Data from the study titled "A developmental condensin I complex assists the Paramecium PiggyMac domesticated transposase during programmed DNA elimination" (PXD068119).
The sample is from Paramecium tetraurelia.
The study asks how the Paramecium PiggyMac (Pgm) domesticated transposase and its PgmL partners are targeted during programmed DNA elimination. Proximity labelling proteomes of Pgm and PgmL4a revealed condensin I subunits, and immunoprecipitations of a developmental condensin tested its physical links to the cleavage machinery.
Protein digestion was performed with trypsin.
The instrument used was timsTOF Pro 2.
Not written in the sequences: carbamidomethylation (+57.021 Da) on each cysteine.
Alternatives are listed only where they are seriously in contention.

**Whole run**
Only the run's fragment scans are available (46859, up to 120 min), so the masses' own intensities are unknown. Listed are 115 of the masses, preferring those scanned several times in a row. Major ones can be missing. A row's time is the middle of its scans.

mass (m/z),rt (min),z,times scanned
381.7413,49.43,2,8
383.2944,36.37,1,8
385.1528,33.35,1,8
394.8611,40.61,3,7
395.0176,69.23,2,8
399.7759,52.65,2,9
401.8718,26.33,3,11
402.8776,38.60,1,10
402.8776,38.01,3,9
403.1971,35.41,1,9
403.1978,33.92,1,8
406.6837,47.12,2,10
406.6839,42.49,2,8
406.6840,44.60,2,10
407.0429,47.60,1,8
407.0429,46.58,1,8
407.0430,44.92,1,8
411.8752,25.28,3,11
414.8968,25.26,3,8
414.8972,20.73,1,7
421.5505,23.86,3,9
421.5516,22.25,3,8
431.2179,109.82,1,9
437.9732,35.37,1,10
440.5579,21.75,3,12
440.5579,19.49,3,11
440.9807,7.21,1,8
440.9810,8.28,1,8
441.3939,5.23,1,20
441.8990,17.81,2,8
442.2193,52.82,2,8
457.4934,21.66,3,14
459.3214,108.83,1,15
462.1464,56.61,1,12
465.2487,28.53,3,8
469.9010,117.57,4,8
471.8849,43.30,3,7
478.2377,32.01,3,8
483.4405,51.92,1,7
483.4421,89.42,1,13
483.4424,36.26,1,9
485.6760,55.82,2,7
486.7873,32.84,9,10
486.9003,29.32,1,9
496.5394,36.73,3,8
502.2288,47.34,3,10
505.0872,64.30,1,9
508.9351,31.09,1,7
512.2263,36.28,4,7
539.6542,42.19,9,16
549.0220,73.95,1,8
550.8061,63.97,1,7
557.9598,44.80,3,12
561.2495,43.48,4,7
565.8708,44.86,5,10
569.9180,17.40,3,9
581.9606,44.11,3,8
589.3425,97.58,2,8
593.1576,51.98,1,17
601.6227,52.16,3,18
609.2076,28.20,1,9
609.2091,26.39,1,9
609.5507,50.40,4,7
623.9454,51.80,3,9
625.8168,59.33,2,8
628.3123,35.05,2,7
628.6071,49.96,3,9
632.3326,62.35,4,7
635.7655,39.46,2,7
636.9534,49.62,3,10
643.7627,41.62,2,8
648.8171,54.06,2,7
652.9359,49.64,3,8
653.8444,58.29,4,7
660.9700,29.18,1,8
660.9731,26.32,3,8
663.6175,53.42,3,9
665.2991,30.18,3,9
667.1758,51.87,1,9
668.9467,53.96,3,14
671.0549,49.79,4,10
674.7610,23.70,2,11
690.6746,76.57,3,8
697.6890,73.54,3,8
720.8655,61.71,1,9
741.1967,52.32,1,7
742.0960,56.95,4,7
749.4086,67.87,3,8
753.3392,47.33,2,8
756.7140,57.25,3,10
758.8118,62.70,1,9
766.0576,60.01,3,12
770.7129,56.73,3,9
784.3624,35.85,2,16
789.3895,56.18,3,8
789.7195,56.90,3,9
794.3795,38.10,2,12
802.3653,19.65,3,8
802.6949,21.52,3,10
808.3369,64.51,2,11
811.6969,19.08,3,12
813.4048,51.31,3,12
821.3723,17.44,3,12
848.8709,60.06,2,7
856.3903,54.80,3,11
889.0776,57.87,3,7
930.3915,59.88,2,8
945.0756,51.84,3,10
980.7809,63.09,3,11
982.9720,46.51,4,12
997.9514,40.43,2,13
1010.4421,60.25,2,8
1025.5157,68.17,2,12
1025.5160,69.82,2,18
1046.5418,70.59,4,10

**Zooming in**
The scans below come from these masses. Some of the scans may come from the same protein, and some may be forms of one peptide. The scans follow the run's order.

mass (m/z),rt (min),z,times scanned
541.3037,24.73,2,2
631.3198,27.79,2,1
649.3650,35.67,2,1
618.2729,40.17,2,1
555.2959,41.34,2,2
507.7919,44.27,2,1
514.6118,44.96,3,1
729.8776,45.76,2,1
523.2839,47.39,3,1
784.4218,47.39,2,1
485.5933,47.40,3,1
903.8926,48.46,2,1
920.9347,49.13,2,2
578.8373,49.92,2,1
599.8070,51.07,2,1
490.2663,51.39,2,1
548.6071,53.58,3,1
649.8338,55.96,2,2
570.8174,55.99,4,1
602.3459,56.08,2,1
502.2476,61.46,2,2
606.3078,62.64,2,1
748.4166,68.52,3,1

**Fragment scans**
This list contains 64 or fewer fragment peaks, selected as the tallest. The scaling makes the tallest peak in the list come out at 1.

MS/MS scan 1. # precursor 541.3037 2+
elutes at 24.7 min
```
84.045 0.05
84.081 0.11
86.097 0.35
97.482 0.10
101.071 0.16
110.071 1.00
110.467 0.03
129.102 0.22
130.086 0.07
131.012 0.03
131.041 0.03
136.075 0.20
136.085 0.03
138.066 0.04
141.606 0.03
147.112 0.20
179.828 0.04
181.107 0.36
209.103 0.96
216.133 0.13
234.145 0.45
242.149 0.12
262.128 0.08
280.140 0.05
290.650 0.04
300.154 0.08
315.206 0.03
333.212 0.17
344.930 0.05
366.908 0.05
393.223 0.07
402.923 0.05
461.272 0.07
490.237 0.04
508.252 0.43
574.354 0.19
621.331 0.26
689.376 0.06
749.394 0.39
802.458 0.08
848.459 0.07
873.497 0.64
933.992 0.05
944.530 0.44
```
Matched peaks:
110.071 → immonium H
209.103 → b2
873.497 → y8
234.145 → y2
944.530 → y9
508.252 → b5
749.394 → b7
181.107 → a2
86.097 → immonium L/I
621.331 → b6
129.102 → y1-H2O
147.112 → y1
574.354 → y5
333.212 → y3
101.071 → immonium Q
216.133 → y2-H2O
242.149 → int IQ
84.081 → immonium K-NH3
300.154 → int ALD
262.128 → b3-H2O
802.458 → y7
848.459 → b8
461.272 → y4
393.223 → b4
130.086 → y1-NH3
689.376 → y6
280.140 → b3
84.045 → immonium Q-NH3
490.237 → b5-H2O
315.206 → y3-H2O
Interpretation: HAALDIQVSK, probability 99%
Source protein: a variant or close relative of Large ribosomal subunit protein uL6 alpha-beta domain-containing protein (GSPATT00017109001, A0DI71)

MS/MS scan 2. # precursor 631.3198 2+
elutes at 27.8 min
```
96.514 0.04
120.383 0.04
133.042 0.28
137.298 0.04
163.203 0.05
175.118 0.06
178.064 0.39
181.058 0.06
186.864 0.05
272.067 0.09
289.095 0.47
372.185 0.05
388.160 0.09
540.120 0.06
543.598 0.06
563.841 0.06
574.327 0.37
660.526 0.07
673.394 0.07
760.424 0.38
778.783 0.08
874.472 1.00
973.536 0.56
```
Matched peaks:
874.472 → y8
973.536 → y9
289.095 → b2
760.424 → y7
574.327 → y5
133.042 → a1
272.067 → b2-NH3
388.160 → b3
673.394 → y6
175.118 → y1
372.185 → int NSVA
Interpretation: CQVNSVASQIR, probability 99%
Source protein: Large ribosomal subunit protein uL6 alpha-beta domain-containing protein (GSPATT00017109001, A0DI71)

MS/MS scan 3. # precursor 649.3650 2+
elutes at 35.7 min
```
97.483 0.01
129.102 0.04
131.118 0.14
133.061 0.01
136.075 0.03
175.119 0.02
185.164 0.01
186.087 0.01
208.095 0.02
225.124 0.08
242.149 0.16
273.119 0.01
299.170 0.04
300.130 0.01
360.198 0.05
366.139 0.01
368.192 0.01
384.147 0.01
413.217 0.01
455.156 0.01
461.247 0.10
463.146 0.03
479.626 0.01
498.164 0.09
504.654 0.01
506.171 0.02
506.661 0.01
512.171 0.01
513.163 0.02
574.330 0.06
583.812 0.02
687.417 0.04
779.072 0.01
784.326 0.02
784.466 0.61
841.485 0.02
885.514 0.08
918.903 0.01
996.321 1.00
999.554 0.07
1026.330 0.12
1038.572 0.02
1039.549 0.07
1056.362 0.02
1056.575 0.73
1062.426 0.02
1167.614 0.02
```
Matched peaks:
1056.575 → y10
784.466 → y7
242.149 → b2
461.247 → y4
225.124 → b2-NH3
885.514 → y8
999.554 → y9
1039.549 → y10-NH3
574.330 → y5
360.198 → y3
687.417 → y6
299.170 → b3
1167.614 → y11-NH3
583.812 → y11-H2O++
1038.572 → y10-H2O
175.119 → y1
186.087 → int QG
273.119 → int GNT
413.217 → b4
300.130 → int QGN
Interpretation: LQGNTPLLTGQR, probability 99%
Source protein: H(+)-transporting two-sector ATPase (vhaA3, Q4UJ84)

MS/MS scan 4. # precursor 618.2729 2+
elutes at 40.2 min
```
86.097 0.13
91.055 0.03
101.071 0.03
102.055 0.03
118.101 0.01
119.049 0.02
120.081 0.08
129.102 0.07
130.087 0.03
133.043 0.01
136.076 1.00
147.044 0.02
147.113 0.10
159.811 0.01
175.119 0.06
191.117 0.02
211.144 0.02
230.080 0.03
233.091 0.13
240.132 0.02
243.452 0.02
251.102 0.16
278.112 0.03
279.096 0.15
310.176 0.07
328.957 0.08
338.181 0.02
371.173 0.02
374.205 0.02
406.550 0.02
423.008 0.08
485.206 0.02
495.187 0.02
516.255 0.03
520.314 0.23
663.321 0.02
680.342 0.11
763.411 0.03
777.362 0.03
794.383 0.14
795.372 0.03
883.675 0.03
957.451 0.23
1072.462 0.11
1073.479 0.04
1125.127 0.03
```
Matched peaks:
136.076 → immonium Y
957.451 → y7
520.314 → y4
251.102 → a2
279.096 → b2
794.383 → y6
86.097 → immonium L/I
680.342 → y5
1072.462 → y8
147.113 → y1
310.176 → y2
129.102 → y1-H2O
130.087 → y1-NH3
777.362 → y6-NH3
278.112 → int YN
663.321 → y5-NH3
211.144 → int PL
374.205 → int PLY
371.173 → int CPL
133.043 → immonium C(cam)
Interpretation: YDYNCPLYK, probability 99%
Source protein: H(+)-transporting two-sector ATPase (vhaA3, Q4UJ84)

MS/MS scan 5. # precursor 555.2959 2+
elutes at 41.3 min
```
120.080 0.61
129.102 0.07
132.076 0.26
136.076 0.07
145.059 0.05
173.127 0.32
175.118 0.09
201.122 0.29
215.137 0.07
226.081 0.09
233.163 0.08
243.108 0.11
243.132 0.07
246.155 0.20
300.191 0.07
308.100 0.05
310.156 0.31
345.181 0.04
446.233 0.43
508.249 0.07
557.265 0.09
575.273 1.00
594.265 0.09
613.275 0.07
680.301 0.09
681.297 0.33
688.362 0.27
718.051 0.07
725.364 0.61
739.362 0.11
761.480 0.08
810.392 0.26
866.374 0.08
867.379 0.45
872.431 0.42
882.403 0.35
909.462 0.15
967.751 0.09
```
Matched peaks:
446.233 → y8-H2O++
173.127 → a2
201.122 → b2
810.392 → y7
909.462 → y8
739.362 → y6
129.102 → y1-H2O
136.076 → immonium Y
300.191 → b3
Interpretation: SLVASYINDK, probability 65%
Source protein: Chromo domain-containing protein (GSPATT00000899001, A0CK69), if the peptide is right

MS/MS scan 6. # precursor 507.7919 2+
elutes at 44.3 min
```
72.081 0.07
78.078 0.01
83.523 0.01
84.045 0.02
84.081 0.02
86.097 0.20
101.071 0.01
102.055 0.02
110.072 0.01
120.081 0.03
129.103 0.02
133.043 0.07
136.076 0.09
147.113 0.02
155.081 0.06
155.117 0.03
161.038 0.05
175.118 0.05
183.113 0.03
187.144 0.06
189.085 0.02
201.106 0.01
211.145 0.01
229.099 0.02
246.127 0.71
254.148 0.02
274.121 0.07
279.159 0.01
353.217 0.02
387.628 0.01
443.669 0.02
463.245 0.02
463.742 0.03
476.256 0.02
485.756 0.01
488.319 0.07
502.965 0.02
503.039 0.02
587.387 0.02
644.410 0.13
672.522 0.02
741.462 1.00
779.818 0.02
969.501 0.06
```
Matched peaks:
741.462 → y7
246.127 → a2
86.097 → immonium L/I
644.410 → y6
274.121 → b2
72.081 → immonium V
133.043 → a1
488.319 → y4
155.081 → int PG
175.118 → y1
254.148 → int PGV
587.387 → y5
353.217 → int PGVV
211.145 → int LP
Interpretation: CLPGVVITR, probability 99%
Source protein: a variant or close relative of Large ribosomal subunit protein uL6 alpha-beta domain-containing protein (GSPATT00017109001, A0DI71)

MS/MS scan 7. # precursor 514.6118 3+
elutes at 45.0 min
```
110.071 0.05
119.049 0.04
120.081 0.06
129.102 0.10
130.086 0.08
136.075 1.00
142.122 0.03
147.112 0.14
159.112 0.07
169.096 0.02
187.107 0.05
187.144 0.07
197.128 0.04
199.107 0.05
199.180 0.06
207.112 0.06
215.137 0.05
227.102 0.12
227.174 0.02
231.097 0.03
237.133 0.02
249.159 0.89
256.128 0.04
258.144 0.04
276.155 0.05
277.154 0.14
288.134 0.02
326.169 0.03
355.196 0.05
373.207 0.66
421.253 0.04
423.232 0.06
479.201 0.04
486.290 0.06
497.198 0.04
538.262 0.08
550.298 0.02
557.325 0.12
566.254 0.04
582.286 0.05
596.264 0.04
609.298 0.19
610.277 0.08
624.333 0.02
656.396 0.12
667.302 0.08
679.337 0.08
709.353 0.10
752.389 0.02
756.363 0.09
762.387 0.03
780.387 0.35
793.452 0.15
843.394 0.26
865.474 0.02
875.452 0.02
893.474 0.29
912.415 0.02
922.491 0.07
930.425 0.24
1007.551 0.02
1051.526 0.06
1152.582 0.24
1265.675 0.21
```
Matched peaks:
136.075 → immonium Y
249.159 → a2
373.207 → y3
1152.582 → y10
1265.675 → y11
793.452 → y7
147.112 → y1
277.154 → b2
557.325 → y5
656.396 → y6
227.102 → int PE
129.102 → y1-H2O
130.086 → y1-NH3
187.144 → int LT-CO
922.491 → y8
486.290 → y4
199.180 → int IL-CO
1051.526 → y9
215.137 → int LT
199.107 → int PE-CO
187.107 → y3++
355.196 → y3-H2O
276.155 → y2
110.071 → immonium H
197.128 → int LT-H2O
497.198 → int TEEH
258.144 → y2-H2O
421.253 → int HVAI
231.097 → int TE
624.333 → y11-H2O++
227.174 → int IL
237.133 → int HV
Interpretation: YILTEEHVAIPEK, probability 99%
Source protein: a variant or close relative of Large ribosomal subunit protein uL6 alpha-beta domain-containing protein (GSPATT00017109001, A0DI71)

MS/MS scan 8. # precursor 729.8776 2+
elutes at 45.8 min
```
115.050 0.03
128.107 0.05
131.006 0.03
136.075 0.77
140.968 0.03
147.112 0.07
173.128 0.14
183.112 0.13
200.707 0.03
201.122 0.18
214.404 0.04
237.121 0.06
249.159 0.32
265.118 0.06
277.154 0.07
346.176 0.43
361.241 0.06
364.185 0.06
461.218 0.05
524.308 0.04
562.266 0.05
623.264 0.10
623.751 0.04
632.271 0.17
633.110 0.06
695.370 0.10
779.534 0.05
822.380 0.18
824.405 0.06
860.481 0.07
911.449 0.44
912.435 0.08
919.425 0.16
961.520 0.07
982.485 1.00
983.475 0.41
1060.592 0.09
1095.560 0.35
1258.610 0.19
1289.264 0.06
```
Matched peaks:
982.485 → y9
136.075 → immonium Y
911.449 → y8
346.176 → b3-H2O
1095.560 → y10
249.159 → int YI-CO
1258.610 → y11
201.122 → b2
173.128 → a2
183.112 → b2-H2O
695.370 → y6
147.112 → y1
277.154 → int YI
265.118 → int TY
824.405 → y7
364.185 → b3
361.241 → y3
237.121 → int TY-CO
524.308 → y4
Interpretation: VTYIASEGNYTLK, probability 99%
Source protein: H(+)-transporting two-sector ATPase (vhaA3, Q4UJ84)

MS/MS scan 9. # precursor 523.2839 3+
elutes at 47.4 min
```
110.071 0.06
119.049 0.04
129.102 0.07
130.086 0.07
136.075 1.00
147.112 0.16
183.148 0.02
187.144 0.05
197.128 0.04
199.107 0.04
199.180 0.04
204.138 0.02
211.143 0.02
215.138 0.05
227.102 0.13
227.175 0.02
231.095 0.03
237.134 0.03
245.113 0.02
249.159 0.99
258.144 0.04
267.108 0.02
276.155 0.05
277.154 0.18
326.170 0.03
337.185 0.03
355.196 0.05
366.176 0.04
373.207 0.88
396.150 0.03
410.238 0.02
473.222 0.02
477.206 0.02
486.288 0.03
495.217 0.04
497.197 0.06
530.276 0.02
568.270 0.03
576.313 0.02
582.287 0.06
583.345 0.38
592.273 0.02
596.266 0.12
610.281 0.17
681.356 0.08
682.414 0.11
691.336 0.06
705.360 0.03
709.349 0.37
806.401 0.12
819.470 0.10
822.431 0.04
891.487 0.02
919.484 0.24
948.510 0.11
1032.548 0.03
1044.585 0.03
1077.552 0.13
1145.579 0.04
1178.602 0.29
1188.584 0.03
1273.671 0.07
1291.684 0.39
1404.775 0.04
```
Matched peaks:
136.075 → immonium Y
249.159 → a2
373.207 → y3
1291.684 → y11
583.345 → y5
1178.602 → y10
277.154 → b2
147.112 → y1
1077.552 → y9
227.102 → int PE
948.510 → y8
682.414 → y6
819.470 → y7
1273.671 → y11-H2O
129.102 → y1-H2O
130.086 → y1-NH3
110.071 → immonium H
497.197 → int TEEH
355.196 → y3-H2O
276.155 → y2
187.144 → int LT-CO
215.138 → int LT
197.128 → int VP
1404.775 → y12
199.107 → int PE-CO
258.144 → y2-H2O
495.217 → int EEHV
199.180 → int IL-CO
366.176 → int EHV
237.134 → int HV
396.150 → int EEH
486.288 → y4
231.095 → int TE
530.276 → y9-H2O++
267.108 → int EH
227.175 → int IL
410.238 → y7++
183.148 → int PI-CO
473.222 → int LTEE
211.143 → int PI
Interpretation: YILTEEHVPIPEK, probability 99%
Source protein: Large ribosomal subunit protein uL6 alpha-beta domain-containing protein (GSPATT00017109001, A0DI71)

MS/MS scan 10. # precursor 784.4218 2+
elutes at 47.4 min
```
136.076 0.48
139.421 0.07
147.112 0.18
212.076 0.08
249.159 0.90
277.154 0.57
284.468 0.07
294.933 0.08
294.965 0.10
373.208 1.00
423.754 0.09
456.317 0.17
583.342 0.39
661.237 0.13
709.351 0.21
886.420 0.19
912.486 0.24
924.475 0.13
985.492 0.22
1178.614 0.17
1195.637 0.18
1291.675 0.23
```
Same neutral mass as scan 9, at another charge and at about the same time. Recurring here: that scan's b2, y1, y3, y5, y10 and y11.
Matched peaks:
373.208 → y3
249.159 → a2
277.154 → b2
136.076 → immonium Y
583.342 → y5
1291.675 → y11
985.492 → b8
886.420 → b7
1195.637 → b10
147.112 → y1
1178.614 → y10
Interpretation: YILTEEHVPIPEK, probability 99%
Source protein: Large ribosomal subunit protein uL6 alpha-beta domain-containing protein (GSPATT00017109001, A0DI71)

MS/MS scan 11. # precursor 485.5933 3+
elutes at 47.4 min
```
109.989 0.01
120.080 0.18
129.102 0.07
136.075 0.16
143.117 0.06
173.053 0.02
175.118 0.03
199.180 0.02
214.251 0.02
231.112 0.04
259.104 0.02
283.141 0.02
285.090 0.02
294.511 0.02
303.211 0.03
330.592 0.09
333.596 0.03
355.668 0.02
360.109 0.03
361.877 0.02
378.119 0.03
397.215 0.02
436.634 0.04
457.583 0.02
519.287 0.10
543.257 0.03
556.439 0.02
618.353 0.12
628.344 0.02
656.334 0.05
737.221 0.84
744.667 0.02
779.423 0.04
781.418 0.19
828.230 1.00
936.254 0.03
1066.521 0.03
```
Matched peaks:
781.418 → y6
120.080 → immonium F
136.075 → immonium Y
618.353 → y5
519.287 → y4
656.334 → b6-H2O
303.211 → y2
175.118 → y1
543.257 → b5-H2O
259.104 → b2-NH3
Interpretation: QFLDGIYVSEKR, probability 90%
Source protein: Large ribosomal subunit protein uL6 alpha-beta domain-containing protein (GSPATT00017109001, A0DI71)

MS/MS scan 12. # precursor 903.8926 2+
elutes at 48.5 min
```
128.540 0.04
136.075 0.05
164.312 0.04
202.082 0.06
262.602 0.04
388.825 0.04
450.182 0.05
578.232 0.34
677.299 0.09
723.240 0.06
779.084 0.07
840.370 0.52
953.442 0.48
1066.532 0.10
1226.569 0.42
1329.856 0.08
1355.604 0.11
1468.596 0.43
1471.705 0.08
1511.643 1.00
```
Matched peaks:
840.370 → y7
953.442 → y8
1226.569 → y10
578.232 → y5
1355.604 → y11
1066.532 → y9
677.299 → y6
723.240 → b6-H2O
202.082 → int SN
136.075 → immonium Y
Interpretation: YSNSECIIYVGCGER, probability 99%
Source protein: H(+)-transporting two-sector ATPase (vhaA3, Q4UJ84)

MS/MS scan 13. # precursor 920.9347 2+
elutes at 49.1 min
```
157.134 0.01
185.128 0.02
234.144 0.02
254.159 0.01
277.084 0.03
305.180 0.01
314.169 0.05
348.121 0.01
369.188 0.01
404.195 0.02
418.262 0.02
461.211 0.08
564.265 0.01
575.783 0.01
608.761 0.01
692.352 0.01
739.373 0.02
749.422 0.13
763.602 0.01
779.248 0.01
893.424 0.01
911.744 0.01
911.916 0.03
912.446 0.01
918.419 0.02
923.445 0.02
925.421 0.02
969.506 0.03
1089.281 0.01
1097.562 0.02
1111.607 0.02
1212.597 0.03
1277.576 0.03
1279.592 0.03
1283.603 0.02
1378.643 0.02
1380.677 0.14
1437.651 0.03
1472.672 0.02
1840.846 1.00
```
Matched peaks:
1380.677 → y13
749.422 → y7
461.211 → b4
314.169 → b3
1212.597 → y11
969.506 → y9
234.144 → y2
1283.603 → y12
185.128 → b2
1097.562 → y10
418.262 → y4
305.180 → y3
348.121 → int AEM(+15.99)
912.446 → precursor-NH3++
157.134 → a2
Interpretation: LAEM(+15.99)PADQGYPAYLASK, probability 90%
Source protein: H(+)-transporting two-sector ATPase (vhaA3, Q4UJ84)

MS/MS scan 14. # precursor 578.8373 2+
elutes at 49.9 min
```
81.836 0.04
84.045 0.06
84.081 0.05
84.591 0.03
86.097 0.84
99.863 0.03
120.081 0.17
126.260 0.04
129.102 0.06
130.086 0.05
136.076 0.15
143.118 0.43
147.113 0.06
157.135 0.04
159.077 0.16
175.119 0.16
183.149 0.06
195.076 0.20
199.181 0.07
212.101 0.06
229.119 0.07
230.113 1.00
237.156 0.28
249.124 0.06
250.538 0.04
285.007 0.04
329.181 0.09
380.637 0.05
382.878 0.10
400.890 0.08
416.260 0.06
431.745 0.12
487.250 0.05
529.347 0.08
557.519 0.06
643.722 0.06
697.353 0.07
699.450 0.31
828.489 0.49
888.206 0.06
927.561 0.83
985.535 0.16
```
Matched peaks:
230.113 → b2
86.097 → immonium L/I
927.561 → y8
828.489 → y7
699.450 → y6
175.119 → y1
329.181 → b3
529.347 → y4
229.119 → int VE
84.045 → immonium E-H2O
416.260 → y3
212.101 → b2-H2O
Interpretation: TQVEGLLLQR, probability 99%
Source protein: Uncharacterized protein (GSPATT00034967001, A0C3X1)

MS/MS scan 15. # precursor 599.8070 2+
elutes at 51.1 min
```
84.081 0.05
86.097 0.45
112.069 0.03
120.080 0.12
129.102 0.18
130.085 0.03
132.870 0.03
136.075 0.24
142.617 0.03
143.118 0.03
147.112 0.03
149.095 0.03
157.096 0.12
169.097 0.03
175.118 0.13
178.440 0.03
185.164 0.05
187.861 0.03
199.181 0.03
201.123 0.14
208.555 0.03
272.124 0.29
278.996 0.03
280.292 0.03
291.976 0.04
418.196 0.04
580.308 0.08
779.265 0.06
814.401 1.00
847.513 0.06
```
Matched peaks:
814.401 → y7
86.097 → immonium L/I
272.124 → b3
129.102 → a2
175.118 → y1
157.096 → b2
169.097 → int PA
Interpretation: GVDIPALDQDR, probability 90%
Source protein: H(+)-transporting two-sector ATPase (vhaA3, Q4UJ84)

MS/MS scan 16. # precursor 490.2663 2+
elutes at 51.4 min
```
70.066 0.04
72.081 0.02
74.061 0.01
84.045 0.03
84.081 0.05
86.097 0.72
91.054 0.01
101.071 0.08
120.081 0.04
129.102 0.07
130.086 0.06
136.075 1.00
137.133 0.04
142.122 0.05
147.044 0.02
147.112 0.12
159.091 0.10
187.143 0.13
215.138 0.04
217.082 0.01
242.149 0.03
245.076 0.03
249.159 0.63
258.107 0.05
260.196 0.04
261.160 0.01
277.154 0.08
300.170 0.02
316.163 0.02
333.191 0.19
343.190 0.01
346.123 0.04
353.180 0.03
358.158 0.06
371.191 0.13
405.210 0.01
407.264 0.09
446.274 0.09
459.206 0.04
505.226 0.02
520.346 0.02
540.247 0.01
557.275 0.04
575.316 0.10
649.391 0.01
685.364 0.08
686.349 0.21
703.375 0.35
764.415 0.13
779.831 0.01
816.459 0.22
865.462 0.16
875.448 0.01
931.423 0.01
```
Matched peaks:
136.075 → immonium Y
86.097 → immonium L/I
249.159 → a2
703.375 → y5
816.459 → y6
686.349 → y5-NH3
333.191 → y2
371.191 → int LQE
147.112 → y1
159.091 → immonium W
575.316 → y4
446.274 → y3
685.364 → y5-H2O
101.071 → immonium Q
277.154 → b2
129.102 → y1-H2O
130.086 → y1-NH3
84.081 → immonium K-NH3
258.107 → int QE
242.149 → int LQ
84.045 → immonium E-H2O
353.180 → int LQE-H2O
300.170 → int LW
316.163 → y2-NH3
405.210 → b3
343.190 → y5-H2O++
Interpretation: YLQELWK, probability 99%
Source protein: Ribosomal protein L15 (GSPATT00032549001, A0BVY0)
Probably co-isolated: ITDEIFLK, 2+, precursor 489.78. Ions: b2 215.138, y2 260.196, y3 407.264, b4 459.206, y4 520.346, y5 649.391, y6 764.415, y7 865.462

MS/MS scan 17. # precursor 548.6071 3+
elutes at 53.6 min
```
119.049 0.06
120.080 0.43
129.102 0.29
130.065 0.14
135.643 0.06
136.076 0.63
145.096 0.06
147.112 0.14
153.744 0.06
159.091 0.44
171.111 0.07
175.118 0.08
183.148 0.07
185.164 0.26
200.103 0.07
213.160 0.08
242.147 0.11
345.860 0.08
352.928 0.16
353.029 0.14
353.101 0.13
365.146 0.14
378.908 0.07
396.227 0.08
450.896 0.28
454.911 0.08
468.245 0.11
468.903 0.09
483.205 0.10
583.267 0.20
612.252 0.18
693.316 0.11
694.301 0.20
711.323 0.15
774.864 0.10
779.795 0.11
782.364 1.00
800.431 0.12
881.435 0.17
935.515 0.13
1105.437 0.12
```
Matched peaks:
782.364 → y7
136.076 → immonium Y
159.091 → immonium W
129.102 → y1-H2O
185.164 → a2
694.301 → y6-NH3
583.267 → y5
881.435 → y8
711.323 → y6
365.146 → int NSY
147.112 → y1
468.245 → y4
693.316 → y6-H2O
396.227 → b4-H2O
213.160 → b2
200.103 → int AQ
171.111 → int VA
Interpretation: VLNSYWVAQDGTYK, probability 99%
Source protein: Ribosomal protein L15 (GSPATT00032549001, A0BVY0)

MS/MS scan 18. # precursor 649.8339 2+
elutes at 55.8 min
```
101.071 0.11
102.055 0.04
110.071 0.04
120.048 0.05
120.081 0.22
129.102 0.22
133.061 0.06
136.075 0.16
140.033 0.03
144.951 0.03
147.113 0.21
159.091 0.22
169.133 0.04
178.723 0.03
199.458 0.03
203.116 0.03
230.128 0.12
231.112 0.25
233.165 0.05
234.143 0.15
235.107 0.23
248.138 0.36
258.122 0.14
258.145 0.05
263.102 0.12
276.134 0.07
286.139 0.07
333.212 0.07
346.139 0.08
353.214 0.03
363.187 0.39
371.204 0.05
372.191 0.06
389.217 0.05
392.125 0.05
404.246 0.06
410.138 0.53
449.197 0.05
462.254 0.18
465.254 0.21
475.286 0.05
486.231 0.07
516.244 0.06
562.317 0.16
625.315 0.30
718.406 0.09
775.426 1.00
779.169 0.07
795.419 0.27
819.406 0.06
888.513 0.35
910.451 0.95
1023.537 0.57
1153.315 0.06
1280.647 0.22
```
Against scan 11, the neutral mass is about 156.10 Da lighter. Shifted by that mass: that scan's y4 to 363.187 (y3 here), y5 to 462.254 (y4 here), y6 to 625.315 (y5 here).
Matched peaks:
910.451 → y8
1023.537 → y9
363.187 → y3
248.138 → a2
625.315 → y5
795.419 → y7
129.102 → y1-H2O
120.081 → immonium F
147.113 → y1
462.254 → y4
136.075 → immonium Y
258.122 → b2-H2O
101.071 → a1
486.231 → b4-H2O
276.134 → b2
286.139 → int LDG
819.406 → b7-H2O
372.191 → b3-NH3
258.145 → y2-H2O
389.217 → b3
371.204 → b3-H2O
102.055 → immonium E
Interpretation: QFLDGIYVSEK, probability 99%
Source protein: Large ribosomal subunit protein uL6 alpha-beta domain-containing protein (GSPATT00017109001, A0DI71)

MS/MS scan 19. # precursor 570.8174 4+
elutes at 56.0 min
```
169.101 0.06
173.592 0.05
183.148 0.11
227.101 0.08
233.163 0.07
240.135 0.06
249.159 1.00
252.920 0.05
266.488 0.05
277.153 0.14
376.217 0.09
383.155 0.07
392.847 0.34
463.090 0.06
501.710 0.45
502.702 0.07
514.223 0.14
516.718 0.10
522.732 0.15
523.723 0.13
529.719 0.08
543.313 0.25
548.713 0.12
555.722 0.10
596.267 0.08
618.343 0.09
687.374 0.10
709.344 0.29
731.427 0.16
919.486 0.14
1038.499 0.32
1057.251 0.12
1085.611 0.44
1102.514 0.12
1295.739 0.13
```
Relative to scan 9, the neutral mass is about 712.41 Da heavier. Recurring here: that scan's b2. Shifted by that mass: that scan's y3 to 1085.611 (y9 here), y5 to 1295.739 (y11 here).
Matched peaks:
249.159 → a2
1085.611 → y9
543.313 → y9++
731.427 → y6
277.153 → b2
1295.739 → y11
376.217 → y3
618.343 → y5
Interpretation: YILTEEHVPIPEKIEITQK, probability 90%
Source protein: Large ribosomal subunit protein uL6 alpha-beta domain-containing protein (GSPATT00017109001, A0DI71)

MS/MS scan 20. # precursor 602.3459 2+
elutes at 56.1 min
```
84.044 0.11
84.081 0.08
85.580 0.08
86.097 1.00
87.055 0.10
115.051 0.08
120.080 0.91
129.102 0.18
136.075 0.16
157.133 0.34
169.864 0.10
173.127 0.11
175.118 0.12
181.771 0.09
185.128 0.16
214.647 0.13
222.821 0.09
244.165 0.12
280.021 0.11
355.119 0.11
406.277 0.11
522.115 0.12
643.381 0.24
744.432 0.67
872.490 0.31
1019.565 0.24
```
Matched peaks:
86.097 → immonium L/I
120.080 → immonium F
744.432 → y6
157.133 → a2
872.490 → y7
1019.565 → y8
643.381 → y5
185.128 → b2
175.118 → y1
84.044 → immonium Q-NH3
87.055 → immonium N
Interpretation: ALFQTIQNIR, probability 99%
Source protein: Uncharacterized protein (GSPATT00015442001, A0DBZ8)

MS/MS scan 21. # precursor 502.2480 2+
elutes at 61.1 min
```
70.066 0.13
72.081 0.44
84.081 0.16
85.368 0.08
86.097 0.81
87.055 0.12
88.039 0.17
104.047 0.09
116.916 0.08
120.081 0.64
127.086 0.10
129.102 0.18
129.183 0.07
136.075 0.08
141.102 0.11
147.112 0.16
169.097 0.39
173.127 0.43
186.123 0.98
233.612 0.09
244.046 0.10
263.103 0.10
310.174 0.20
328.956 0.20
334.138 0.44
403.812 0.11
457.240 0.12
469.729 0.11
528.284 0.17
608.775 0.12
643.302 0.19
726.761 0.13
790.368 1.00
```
Matched peaks:
790.368 → y6
186.123 → a2
120.081 → immonium F
334.138 → int FDA
72.081 → immonium V
310.174 → y2
643.302 → y5
129.102 → y1-H2O
528.284 → y4
88.039 → immonium D
84.081 → immonium K-NH3
147.112 → y1
457.240 → y3
87.055 → a1
263.103 → int FD
136.075 → immonium Y
Interpretation: NVFDAFYK, probability 99%
Source protein: Uncharacterized protein (GSPATT00002433001, A0DGY7)

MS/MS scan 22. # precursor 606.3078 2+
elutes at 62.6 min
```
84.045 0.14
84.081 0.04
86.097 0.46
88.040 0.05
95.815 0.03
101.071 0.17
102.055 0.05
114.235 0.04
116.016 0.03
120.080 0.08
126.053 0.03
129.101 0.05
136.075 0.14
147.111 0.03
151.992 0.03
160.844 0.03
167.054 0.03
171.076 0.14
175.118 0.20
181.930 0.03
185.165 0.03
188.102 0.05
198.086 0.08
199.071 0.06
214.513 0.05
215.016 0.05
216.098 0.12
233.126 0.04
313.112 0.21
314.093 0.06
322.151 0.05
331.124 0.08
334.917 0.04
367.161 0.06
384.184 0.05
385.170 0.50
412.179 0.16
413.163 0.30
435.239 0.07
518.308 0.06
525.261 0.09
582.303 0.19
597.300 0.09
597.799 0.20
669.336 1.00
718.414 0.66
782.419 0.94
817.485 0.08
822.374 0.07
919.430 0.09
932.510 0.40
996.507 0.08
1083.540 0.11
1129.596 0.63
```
Matched peaks:
669.336 → y5
782.419 → y6
86.097 → immonium L/I
932.510 → y8-CH4SO
413.163 → b4-NH3
313.112 → b3-H2O
597.799 → precursor-NH3++
175.118 → y1
582.303 → y4
101.071 → a1
412.179 → b4-H2O
84.045 → immonium Q-NH3
216.098 → b2
1083.540 → y9
597.300 → precursor-H2O++
525.261 → b5-H2O
817.485 → y7-CH4SO
198.086 → b2-H2O
120.080 → immonium F
996.507 → y8
331.124 → b3
435.239 → y3
518.308 → y4-CH4SO
199.071 → b2-NH3
314.093 → b3-NH3
88.040 → immonium D
188.102 → a2
322.151 → y2
Interpretation: QSDVLSFIM(+15.99)R, probability 99%
Source protein: Ribosomal protein L15 (GSPATT00032549001, A0BVY0)

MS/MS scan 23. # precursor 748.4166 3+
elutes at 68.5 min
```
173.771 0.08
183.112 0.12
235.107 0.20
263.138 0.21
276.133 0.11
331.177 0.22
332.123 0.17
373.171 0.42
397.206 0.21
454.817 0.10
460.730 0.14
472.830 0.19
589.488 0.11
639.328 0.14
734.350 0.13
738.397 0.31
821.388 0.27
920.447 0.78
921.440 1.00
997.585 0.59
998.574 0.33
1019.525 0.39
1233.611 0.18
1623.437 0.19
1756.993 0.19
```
Matched peaks:
920.447 → b8
997.585 → y9
1019.525 → b9
821.388 → b7
397.206 → int PEVA
639.328 → int PEVAEL
460.730 → b8++
Interpretation: ALQHEQNVVQVPEVAELVIK, probability 60%
Source protein: Uncharacterized protein (GSPATT00034967001, A0C3X1), if the peptide is right

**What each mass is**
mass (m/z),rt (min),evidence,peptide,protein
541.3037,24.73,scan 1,HAALDIQVSK,a variant or close relative of Large ribosomal subunit protein uL6 alpha-beta domain-containing protein (A0DI71)
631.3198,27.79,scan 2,CQVNSVASQIR,Large ribosomal subunit protein uL6 alpha-beta domain-containing protein (A0DI71)
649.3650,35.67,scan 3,LQGNTPLLTGQR,vhaA3
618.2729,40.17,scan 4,YDYNCPLYK,vhaA3
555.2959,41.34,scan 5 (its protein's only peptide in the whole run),SLVASYINDK (uncertain),"Chromo domain-containing protein (A0CK69), if the peptide is right (rests on one peptide)"
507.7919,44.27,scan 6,CLPGVVITR,a variant or close relative of Large ribosomal subunit protein uL6 alpha-beta domain-containing protein (A0DI71)
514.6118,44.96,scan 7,YILTEEHVAIPEK,a variant or close relative of Large ribosomal subunit protein uL6 alpha-beta domain-containing protein (A0DI71)
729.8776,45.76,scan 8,VTYIASEGNYTLK,vhaA3
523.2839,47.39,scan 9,YILTEEHVPIPEK,Large ribosomal subunit protein uL6 alpha-beta domain-containing protein (A0DI71)
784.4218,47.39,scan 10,YILTEEHVPIPEK,Large ribosomal subunit protein uL6 alpha-beta domain-containing protein (A0DI71)
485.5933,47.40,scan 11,QFLDGIYVSEKR,Large ribosomal subunit protein uL6 alpha-beta domain-containing protein (A0DI71)
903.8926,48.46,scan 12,YSNSECIIYVGCGER,vhaA3
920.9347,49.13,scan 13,LAEM(+15.99)PADQGYPAYLASK,vhaA3
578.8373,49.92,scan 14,TQVEGLLLQR,Uncharacterized protein (A0C3X1)
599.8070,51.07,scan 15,GVDIPALDQDR,vhaA3
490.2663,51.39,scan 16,YLQELWK,Ribosomal protein L15 (A0BVY0)
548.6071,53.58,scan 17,VLNSYWVAQDGTYK,Ribosomal protein L15 (A0BVY0)
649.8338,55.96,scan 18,QFLDGIYVSEK,Large ribosomal subunit protein uL6 alpha-beta domain-containing protein (A0DI71)
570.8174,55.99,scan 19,YILTEEHVPIPEKIEITQK,Large ribosomal subunit protein uL6 alpha-beta domain-containing protein (A0DI71)
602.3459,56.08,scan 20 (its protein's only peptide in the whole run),ALFQTIQNIR,Uncharacterized protein (A0DBZ8) (rests on one peptide)
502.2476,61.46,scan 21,NVFDAFYK,Uncharacterized protein (A0DGY7)
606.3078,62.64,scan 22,QSDVLSFIM(+15.99)R,Ribosomal protein L15 (A0BVY0)
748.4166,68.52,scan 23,ALQHEQNVVQVPEVAELVIK (uncertain),"Uncharacterized protein (A0C3X1), if the peptide is right"

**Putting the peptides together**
- Scans 1, 2, 6, 7, 9, 10, 11, 18 and 19: 8 peptides of Large ribosomal subunit protein uL6 alpha-beta domain-containing protein (GSPATT00017109001, A0DI71) or of its close relatives.
- Scans 3, 4, 8, 12, 13 and 15: 6 peptides of H(+)-transporting two-sector ATPase (vhaA3, Q4UJ84). These scans cover residues 122-132, 178-190, 223-234, 268-282, 367-383 and 530-538 of its 618 residues.
- Scans 16, 17 and 22: 3 peptides of Ribosomal protein L15 (GSPATT00032549001, A0BVY0). These scans cover residues 6-12, 15-24 and 115-128 of its 204 residues.